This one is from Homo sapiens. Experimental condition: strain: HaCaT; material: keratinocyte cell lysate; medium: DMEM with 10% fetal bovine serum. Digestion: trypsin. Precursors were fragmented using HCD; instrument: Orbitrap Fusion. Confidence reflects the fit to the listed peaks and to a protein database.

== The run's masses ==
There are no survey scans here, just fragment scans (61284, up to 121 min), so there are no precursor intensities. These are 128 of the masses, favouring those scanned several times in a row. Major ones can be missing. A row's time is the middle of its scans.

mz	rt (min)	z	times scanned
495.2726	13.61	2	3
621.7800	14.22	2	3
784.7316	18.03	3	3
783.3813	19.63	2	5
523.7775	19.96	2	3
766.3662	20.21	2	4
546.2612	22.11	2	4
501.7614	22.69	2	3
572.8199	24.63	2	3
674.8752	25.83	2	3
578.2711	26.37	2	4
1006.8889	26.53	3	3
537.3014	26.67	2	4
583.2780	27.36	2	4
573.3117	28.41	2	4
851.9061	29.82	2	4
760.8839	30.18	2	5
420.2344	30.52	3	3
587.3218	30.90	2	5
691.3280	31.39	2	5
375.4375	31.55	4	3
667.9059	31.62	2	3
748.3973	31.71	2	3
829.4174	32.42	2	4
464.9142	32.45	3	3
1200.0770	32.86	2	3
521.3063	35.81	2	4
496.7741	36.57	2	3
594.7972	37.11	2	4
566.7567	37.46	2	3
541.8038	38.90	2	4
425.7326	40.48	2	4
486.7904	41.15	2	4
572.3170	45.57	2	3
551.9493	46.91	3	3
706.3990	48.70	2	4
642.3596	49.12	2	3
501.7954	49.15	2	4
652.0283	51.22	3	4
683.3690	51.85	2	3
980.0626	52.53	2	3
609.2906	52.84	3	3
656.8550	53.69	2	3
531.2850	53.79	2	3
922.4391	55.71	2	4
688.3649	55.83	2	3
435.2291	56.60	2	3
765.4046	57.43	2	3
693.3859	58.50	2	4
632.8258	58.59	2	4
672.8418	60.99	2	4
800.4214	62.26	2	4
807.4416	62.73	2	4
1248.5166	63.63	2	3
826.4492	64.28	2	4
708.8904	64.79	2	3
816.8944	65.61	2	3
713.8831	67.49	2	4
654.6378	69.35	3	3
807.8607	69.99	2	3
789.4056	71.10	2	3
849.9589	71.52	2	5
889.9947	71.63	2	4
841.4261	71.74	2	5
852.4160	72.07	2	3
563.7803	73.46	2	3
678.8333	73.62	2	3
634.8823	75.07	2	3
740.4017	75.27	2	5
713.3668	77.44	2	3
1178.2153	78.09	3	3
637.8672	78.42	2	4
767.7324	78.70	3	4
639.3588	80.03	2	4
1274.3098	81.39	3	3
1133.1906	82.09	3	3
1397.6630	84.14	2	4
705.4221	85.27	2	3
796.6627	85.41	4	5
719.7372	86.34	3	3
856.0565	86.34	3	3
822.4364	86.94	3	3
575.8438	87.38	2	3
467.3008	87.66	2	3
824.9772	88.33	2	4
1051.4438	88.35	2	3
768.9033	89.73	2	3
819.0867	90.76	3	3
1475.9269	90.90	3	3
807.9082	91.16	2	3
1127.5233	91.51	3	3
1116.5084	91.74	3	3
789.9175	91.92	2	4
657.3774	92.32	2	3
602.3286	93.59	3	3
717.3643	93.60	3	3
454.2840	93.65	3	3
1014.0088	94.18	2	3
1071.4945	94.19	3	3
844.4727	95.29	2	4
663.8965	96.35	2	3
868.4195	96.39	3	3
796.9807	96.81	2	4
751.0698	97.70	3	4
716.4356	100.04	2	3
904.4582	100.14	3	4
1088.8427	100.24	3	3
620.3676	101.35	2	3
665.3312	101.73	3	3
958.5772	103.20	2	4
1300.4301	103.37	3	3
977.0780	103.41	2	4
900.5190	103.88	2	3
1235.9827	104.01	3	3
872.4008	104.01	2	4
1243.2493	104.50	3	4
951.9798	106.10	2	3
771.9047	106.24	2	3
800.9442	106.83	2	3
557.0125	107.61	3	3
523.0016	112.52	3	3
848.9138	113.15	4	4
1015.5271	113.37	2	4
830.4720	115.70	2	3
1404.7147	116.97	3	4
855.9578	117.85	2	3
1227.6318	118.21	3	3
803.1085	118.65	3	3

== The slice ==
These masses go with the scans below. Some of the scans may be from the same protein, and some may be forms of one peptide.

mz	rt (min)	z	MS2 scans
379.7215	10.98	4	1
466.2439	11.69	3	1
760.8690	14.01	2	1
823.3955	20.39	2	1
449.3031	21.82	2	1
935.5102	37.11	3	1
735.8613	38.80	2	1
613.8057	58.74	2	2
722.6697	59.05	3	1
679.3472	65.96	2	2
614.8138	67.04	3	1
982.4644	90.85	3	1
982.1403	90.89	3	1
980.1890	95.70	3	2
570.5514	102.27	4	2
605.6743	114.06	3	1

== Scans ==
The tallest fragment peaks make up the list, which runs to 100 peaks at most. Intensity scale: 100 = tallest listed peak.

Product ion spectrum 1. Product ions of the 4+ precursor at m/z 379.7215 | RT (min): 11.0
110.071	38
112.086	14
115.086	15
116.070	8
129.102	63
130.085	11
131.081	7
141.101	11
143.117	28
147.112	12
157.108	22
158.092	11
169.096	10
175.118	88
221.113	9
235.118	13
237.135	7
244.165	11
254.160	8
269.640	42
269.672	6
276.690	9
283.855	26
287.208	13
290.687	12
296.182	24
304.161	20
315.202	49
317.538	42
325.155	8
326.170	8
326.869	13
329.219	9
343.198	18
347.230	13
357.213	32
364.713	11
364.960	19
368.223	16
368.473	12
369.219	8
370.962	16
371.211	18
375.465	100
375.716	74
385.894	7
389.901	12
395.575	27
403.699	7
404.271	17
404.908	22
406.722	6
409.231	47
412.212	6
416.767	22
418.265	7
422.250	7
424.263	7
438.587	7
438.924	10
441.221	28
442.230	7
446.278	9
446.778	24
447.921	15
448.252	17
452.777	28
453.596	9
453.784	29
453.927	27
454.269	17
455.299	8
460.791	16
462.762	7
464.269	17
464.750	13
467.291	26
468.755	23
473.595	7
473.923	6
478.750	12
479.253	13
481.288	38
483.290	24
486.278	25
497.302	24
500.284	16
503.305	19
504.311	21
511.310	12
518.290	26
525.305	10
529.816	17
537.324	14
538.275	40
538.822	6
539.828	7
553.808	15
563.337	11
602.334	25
Best match: RRPAVIREPHER, probability 0.99
From: Ribosome biogenesis protein BMS1 homolog (BMS1, Q14692)
Identified fragments: 175.12 y1, 304.16 y2, 441.22 y3, 221.11 y3 2+, 538.28 y4, 269.64 y4 2+, 412.21 y6 2+, 468.76 y7 2+, 518.29 y8 2+, 553.81 y9 2+, 602.33 y10 2+, 453.93 y11 3+, 157.11 b2 2+, 290.69 b5 2+, 347.23 b6 2+, 283.86 b7 3+, 326.87 b8 3+, 404.91 b10 3+, 447.92 b11 3+, 158.09 y1-NH3, 325.16 y5-H2O 2+, 403.70 y6-NH3 2+, 296.18 b2-NH3, 464.27 b4-NH3, 563.34 b5-NH3, 416.77 b7-NH3 2+, 481.29 b8-NH3 2+, 529.82 b9-NH3 2+, 375.47 parent-NH3 4+, 110.07 immonium H, 112.09 immonium R-NH3, 375.72 parent-NH3 4+ isotope, 448.25 b11 3+ isotope

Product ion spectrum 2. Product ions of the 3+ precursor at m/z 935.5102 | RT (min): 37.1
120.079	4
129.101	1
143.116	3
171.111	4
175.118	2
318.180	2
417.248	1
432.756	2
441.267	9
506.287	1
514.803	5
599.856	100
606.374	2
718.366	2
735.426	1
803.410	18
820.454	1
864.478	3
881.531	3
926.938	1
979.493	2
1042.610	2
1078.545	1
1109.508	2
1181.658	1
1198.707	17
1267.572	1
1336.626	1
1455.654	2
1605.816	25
Best match: no reliable match

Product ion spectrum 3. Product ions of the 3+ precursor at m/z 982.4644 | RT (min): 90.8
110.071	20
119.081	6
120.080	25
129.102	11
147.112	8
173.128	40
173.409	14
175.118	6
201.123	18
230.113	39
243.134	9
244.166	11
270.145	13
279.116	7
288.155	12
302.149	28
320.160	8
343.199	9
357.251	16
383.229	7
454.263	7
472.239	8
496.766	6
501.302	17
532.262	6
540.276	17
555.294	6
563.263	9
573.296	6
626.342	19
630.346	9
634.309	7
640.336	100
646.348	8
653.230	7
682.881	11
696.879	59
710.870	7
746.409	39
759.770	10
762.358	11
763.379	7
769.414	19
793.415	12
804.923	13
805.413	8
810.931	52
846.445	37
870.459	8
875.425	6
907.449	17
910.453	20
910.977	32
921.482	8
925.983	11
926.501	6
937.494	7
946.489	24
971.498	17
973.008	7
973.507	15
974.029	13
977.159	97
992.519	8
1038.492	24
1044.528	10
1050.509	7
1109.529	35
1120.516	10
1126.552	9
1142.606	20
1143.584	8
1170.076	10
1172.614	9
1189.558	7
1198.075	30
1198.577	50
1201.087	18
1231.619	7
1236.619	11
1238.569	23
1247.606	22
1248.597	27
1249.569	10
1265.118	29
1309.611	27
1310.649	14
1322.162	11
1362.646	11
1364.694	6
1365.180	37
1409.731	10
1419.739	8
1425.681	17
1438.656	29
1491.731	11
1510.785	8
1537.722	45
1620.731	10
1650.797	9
Best match: no reliable match

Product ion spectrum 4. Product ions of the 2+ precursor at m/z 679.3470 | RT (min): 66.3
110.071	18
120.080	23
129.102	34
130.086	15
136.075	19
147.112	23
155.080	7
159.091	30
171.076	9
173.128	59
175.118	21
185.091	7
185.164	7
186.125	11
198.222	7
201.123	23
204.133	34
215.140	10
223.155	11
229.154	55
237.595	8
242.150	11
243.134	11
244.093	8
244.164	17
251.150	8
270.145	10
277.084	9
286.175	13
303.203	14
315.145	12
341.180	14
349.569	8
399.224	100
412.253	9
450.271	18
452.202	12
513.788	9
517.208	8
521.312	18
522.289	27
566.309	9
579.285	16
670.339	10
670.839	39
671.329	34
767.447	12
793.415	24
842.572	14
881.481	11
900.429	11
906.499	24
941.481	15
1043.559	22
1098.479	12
Best match: unassigned

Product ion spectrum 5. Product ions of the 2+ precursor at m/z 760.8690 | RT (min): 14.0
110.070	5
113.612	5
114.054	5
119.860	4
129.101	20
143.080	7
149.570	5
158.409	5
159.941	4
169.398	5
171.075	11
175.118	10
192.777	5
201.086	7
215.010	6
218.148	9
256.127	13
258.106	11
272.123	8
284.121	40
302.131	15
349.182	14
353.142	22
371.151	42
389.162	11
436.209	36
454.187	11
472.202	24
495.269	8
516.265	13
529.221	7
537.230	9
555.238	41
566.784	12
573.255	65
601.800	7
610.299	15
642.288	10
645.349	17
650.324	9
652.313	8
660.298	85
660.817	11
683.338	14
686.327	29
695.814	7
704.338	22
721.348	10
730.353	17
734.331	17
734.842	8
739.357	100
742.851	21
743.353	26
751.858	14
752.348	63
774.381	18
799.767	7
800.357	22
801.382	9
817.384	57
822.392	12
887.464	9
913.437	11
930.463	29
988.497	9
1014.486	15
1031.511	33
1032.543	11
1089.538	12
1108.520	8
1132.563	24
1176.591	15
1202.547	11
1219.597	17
Best match: no reliable match

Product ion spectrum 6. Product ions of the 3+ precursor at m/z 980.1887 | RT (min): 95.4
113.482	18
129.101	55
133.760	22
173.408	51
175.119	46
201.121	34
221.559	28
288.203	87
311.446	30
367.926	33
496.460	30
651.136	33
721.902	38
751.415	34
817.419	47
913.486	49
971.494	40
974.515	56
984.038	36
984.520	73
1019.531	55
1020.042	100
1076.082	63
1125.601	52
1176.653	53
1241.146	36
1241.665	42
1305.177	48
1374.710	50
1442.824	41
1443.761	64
Best match: LSKEETVLATVQALQTASHLSQQADLR as its M+1 isotope, probability 0.65
From: Dolichyl-diphosphooligosaccharide--protein glycosyltransferase subunit 2 (RPN2, P04844), if the peptide is right
Identified fragments: 175.12 y1, 288.20 y2, 817.42 y7, 984.04 y18 2+, 1019.53 y19 2+, 1076.08 y20 2+, 1125.60 y21 2+, 1305.18 y24 2+, 201.12 b2, 913.49 y8-NH3, 1020.04 y19 2+ isotope

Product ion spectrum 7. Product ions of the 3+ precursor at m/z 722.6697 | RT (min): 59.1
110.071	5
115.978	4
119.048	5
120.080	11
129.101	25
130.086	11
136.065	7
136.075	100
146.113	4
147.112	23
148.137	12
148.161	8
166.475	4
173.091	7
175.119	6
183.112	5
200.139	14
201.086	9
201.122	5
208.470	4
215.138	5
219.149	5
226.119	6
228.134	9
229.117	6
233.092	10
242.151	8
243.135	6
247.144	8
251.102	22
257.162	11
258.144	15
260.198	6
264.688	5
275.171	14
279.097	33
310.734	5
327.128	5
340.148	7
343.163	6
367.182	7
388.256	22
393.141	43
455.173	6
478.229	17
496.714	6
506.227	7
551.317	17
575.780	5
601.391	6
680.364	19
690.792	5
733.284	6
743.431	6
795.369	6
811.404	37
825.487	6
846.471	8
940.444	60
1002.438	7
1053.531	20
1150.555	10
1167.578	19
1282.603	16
Best match: not identified
Seems to contain ions of: YDNLEMEYLQK, 2+, precursor 723.33. Ions: 147.11 y1, 275.17 y2, 279.10 b2, 388.26 y3, 393.14 b3, 506.23 b4, 551.32 y4, 680.36 y5, 811.40 y6, 940.44 y7, 1053.53 y8, 1167.58 y9, 1282.60 y10

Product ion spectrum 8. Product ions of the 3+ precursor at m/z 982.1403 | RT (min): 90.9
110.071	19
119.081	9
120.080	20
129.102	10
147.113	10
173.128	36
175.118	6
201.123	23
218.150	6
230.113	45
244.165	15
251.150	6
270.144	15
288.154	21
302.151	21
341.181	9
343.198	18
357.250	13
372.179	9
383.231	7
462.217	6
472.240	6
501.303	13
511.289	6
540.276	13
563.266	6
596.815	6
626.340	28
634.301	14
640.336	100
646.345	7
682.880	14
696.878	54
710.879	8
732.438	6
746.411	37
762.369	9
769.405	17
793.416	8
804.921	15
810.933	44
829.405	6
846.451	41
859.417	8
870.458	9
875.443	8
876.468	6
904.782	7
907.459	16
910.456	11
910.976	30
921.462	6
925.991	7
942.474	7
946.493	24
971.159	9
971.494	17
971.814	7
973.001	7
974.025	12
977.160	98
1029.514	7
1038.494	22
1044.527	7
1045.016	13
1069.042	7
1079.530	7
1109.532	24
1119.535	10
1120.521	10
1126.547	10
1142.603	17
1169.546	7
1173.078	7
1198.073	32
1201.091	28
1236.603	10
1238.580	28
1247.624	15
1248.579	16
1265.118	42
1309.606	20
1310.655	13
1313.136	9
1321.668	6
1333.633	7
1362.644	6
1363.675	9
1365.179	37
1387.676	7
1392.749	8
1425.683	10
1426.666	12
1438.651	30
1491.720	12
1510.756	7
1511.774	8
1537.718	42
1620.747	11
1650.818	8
Best match: ATFMVGSYGPRPEEYEFLTPVEEAPK, probability 0.90
From: Rho GDP-dissociation inhibitor 2 (ARHGDIB, P52566)
Identified fragments: 147.11 y1, 244.17 y2, 769.41 y7, 870.46 y8, 1044.53 y18 2+, 1169.55 y20 2+, 1198.07 y21 2+, 1247.62 y22 2+, 1313.14 y23 2+, 129.10 y1-H2O, 302.15 b3-H2O, 120.08 immonium F
Looks chimeric with: TQLEELEDELQATEDAK, 2+, precursor 981.47. Ions: 218.15 y2, 230.11 b2, 343.20 b3, 462.22 y4, 472.24 b4, 563.27 y5, 634.30 y6, 762.37 y7, 875.44 y8

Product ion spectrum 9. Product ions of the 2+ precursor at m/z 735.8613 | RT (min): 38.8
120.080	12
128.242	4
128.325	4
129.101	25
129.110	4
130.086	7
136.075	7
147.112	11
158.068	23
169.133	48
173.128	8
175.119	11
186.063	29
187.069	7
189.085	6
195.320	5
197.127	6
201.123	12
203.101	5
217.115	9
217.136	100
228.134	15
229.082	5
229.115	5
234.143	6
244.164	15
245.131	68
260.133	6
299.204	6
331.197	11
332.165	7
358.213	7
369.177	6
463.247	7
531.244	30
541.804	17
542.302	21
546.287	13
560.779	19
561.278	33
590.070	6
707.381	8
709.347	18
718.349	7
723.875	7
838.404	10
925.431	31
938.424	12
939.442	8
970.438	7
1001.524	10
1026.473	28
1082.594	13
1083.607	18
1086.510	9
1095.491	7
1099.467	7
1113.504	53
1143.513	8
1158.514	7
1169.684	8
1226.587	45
Best match: LMLSTSEYSQSPK, probability 0.99
From: TP53-binding protein 1 (TP53BP1, Q12888)
Identified fragments: 147.11 y1, 244.16 y2, 331.20 y3, 709.35 y6, 838.40 y7, 1026.47 y9, 1113.50 y10, 1226.59 y11, 245.13 b2, 358.21 b3, 546.29 b5, 925.43 b8, 129.10 y1-H2O, 130.09 y1-NH3, 1095.49 y10-H2O, 217.14 a2, 173.13 internal LS-CO, 189.09 internal ST, 201.12 internal LS, 332.17 internal MLS, 136.08 immonium Y

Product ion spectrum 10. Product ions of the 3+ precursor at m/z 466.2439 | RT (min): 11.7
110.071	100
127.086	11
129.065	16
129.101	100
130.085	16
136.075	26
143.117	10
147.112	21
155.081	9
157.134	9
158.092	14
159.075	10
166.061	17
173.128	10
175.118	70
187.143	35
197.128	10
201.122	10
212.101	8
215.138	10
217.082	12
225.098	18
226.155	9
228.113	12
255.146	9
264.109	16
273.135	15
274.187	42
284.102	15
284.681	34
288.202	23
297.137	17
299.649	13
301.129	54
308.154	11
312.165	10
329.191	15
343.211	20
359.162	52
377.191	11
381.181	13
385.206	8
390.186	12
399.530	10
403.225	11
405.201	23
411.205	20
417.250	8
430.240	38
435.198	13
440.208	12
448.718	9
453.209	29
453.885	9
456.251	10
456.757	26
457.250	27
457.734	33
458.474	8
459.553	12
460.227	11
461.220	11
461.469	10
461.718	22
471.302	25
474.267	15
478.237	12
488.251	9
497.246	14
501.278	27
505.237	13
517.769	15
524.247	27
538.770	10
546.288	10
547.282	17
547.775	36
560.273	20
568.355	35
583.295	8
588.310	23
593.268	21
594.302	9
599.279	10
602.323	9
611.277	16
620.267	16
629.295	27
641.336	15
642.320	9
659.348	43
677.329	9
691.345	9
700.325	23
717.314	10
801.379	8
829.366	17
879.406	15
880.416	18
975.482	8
Best match: RN[+0.9840]EIDAEPPAKR, probability 0.30
From: Ribosome biogenesis protein BRX1 homolog (BRIX1, Q8TDN6), if the peptide is right
Identified fragments: 175.12 y1, 471.30 y4, 568.36 y5, 284.68 y5 2+, 700.33 b6, 829.37 b7, 158.09 y1-NH3, 611.28 b5-H2O

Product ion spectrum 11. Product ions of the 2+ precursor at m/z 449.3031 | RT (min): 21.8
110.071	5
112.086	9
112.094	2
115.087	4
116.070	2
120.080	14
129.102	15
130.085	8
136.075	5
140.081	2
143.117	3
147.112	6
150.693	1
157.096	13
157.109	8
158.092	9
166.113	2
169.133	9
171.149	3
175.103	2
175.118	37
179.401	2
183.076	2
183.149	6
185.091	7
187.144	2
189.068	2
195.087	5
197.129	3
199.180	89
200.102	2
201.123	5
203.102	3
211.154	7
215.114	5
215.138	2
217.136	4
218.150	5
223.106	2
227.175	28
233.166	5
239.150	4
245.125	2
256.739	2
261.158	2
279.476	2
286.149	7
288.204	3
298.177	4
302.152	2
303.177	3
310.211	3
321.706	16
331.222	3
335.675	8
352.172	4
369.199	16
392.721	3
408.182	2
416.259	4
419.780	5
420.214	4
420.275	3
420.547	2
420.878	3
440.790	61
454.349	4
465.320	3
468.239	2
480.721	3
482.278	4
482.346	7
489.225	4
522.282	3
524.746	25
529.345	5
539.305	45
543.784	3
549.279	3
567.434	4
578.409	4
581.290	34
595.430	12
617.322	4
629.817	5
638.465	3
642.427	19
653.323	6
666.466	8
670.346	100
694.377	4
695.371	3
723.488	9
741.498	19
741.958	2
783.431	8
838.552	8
Best match: RVLLLAGR, probability 0.99
From: Major centromere autoantigen B (CENPB, P07199)
Identified fragments: 175.12 y1, 303.18 y3, 416.26 y4, 529.35 y5, 642.43 y6, 741.50 y7, 482.35 b4, 595.43 b5, 666.47 b6, 723.49 b7, 157.11 y1-H2O, 158.09 y1-NH3, 215.11 y2-NH3, 286.15 y3-NH3, 239.15 b2-NH3, 465.32 b4-NH3, 233.17 b4-NH3 2+, 454.35 a4, 567.43 a5, 440.79 parent-NH3 2+, 112.09 immonium R-NH3
Looks chimeric with: LIMGIGHR, 2+, precursor 448.76. Ions: 227.18 b2, 369.20 y3, 539.31 y5, 670.35 y6, 783.43 y7

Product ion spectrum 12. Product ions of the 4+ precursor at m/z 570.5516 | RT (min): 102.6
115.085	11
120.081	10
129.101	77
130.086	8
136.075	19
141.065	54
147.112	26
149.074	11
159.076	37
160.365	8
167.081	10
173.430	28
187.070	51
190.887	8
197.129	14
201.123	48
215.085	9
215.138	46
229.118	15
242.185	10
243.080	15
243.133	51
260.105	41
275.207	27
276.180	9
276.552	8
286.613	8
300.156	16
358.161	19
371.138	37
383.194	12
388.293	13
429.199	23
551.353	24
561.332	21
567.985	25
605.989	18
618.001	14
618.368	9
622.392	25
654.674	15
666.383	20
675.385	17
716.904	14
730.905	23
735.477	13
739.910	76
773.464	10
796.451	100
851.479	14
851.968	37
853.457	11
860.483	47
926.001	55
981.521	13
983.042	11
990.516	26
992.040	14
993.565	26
Best match: ADLEMQIEN[+0.9840]LKEELAYLKK, probability 0.90
From: Keratin, type I cytoskeletal 17 (KRT17, Q04695) (or a close relative)
Identified fragments: 147.11 y1, 275.21 y2, 388.29 y3, 551.35 y4, 276.18 y4 2+, 622.39 y5, 735.48 y6, 993.57 y8, 561.33 y9 2+, 675.39 y11 2+, 739.91 y12 2+, 796.45 y13 2+, 860.48 y14 2+, 926.00 y15 2+, 990.52 y16 2+, 187.07 b2, 300.16 b3, 429.20 b4, 129.10 y1-H2O, 130.09 y1-NH3, 666.38 y11-H2O 2+, 730.91 y12-H2O 2+, 851.48 y14-H2O 2+, 851.97 y14-NH3 2+, 981.52 y16-H2O 2+, 159.08 a2, 201.12 internal DL-CO, 215.14 internal LE-CO, 229.12 internal DL, 242.19 internal LK, 243.13 internal LE, 260.11 internal MQ, 358.16 internal DLE, 136.08 immonium Y

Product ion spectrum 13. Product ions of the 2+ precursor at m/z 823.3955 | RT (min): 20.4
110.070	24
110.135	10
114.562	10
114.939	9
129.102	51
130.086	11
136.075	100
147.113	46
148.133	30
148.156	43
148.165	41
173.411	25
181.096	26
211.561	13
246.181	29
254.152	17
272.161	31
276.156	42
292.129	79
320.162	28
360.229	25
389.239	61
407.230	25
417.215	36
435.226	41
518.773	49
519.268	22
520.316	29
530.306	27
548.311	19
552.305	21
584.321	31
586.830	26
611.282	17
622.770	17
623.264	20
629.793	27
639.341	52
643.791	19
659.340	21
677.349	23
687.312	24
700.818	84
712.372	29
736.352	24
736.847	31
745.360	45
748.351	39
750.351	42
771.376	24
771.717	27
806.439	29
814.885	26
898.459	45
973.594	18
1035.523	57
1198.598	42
Best match: GVYQYHWQSHNVK, probability 0.99
From: Unconventional myosin-Ie (MYO1E, Q12965)
Identified fragments: 147.11 y1, 246.18 y2, 360.23 y3, 584.32 y5, 712.37 y6, 898.46 y7, 1035.52 y8, 1198.60 y9, 745.36 y11 2+, 320.16 b3, 611.28 b5, 748.35 b6, 643.79 b10 2+, 700.82 b11 2+, 750.35 b12 2+, 130.09 y1-NH3, 736.35 y11-H2O 2+, 736.85 y11-NH3 2+, 129.10 a2, 814.89 parent-NH3 2+, 110.07 immonium H, 136.08 immonium Y

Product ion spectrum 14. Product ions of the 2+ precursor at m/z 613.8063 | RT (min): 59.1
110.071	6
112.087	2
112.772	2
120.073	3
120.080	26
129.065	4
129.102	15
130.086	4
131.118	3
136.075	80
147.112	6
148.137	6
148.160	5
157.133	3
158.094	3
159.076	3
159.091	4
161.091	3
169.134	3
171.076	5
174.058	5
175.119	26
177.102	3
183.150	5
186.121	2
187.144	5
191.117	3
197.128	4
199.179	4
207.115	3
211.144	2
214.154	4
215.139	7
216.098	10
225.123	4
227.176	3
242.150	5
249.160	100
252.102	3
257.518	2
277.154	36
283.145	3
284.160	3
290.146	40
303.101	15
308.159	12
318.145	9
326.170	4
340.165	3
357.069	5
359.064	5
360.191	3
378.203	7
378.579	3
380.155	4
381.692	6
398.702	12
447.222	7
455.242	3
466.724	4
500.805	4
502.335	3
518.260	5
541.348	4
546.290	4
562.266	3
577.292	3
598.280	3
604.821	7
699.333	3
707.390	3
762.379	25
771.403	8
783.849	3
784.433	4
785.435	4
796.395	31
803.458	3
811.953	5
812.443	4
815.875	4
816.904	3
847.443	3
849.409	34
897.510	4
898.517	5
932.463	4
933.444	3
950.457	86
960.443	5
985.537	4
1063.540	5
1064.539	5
Best match: YLTSFPIDDR, probability 0.99
From: Major centromere autoantigen B (CENPB, P07199)
Identified fragments: 175.12 y1, 290.15 y2, 518.26 y4, 308.16 y5 2+, 762.38 y6, 381.69 y6 2+, 849.41 y7, 950.46 y8, 1063.54 y9, 277.15 b2, 378.20 b3, 158.09 y1-NH3, 598.28 y5-NH3, 466.72 y8-H2O 2+, 360.19 b3-H2O, 447.22 b4-H2O, 249.16 a2, 183.15 internal PI-CO, 187.14 internal LT-CO, 197.13 internal LT-H2O, 211.14 internal PI, 215.14 internal LT, 326.17 internal PID, 112.09 immonium R-NH3, 120.08 immonium F, 136.08 immonium Y, 1064.54 y9 isotope

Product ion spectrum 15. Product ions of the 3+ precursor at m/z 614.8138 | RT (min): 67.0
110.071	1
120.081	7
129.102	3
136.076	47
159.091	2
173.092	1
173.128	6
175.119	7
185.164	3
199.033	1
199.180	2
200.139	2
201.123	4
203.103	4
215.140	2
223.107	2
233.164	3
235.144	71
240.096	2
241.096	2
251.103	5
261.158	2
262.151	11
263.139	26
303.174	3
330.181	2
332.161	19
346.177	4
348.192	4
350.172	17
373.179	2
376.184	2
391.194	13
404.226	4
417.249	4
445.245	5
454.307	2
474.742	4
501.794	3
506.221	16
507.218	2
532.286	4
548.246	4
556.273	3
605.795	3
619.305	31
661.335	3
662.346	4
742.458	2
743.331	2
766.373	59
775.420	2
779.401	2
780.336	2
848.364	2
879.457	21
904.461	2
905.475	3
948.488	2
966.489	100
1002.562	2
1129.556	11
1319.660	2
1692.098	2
Best match: unassigned
Seems to contain ions of: VYSLFLDESR, 2+, precursor 614.81. Ions: 175.12 y1, 262.15 y2, 263.14 b2, 350.17 b3, 391.19 y3, 506.22 y4, 619.31 y5, 766.37 y6, 879.46 y7, 966.49 y8, 1129.56 y9

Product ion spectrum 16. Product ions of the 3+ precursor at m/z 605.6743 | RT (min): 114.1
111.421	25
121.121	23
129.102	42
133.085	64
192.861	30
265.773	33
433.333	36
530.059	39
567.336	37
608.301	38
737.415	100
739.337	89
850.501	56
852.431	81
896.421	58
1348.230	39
Best match: DLEHLMLLIGELYKK, probability 0.90
From: Nuclear pore complex protein Nup205 (NUP205, Q92621)
Identified fragments: 737.42 y6, 850.50 y7, 608.30 b5, 739.34 b6, 852.43 b7, 129.10 y1-H2O

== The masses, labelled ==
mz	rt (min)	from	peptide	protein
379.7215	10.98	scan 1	RRPAVIREPHER	BMS1
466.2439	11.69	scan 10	RN[+0.9840]EIDAEPPAKR (only a guess)	BRIX1, if the peptide is right
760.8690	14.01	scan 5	no label	-
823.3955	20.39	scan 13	GVYQYHWQSHNVK	MYO1E
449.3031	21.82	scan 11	RVLLLAGR	CENPB
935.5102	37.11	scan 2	no label	-
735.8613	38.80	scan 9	LMLSTSEYSQSPK	TP53BP1
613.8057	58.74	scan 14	YLTSFPIDDR	CENPB
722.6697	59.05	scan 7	no label	-
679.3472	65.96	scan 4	no label	-
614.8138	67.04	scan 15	no label	-
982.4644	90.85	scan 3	no label	-
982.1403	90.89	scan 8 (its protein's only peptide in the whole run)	ATFMVGSYGPRPEEYEFLTPVEEAPK	ARHGDIB (rests on one peptide)
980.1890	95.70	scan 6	LSKEETVLATVQALQTASHLSQQADLR as its M+1 isotope (uncertain)	RPN2, if the peptide is right
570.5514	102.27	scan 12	ADLEMQIEN[+0.9840]LKEELAYLKK	KRT17 (or a close relative)
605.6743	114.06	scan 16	DLEHLMLLIGELYKK	NUP205

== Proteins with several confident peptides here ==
- Scans 11 and 14: 2 peptides of Major centromere autoantigen B (CENPB, P07199). These scans cover residues 291-298 and 557-566 of its 599 residues.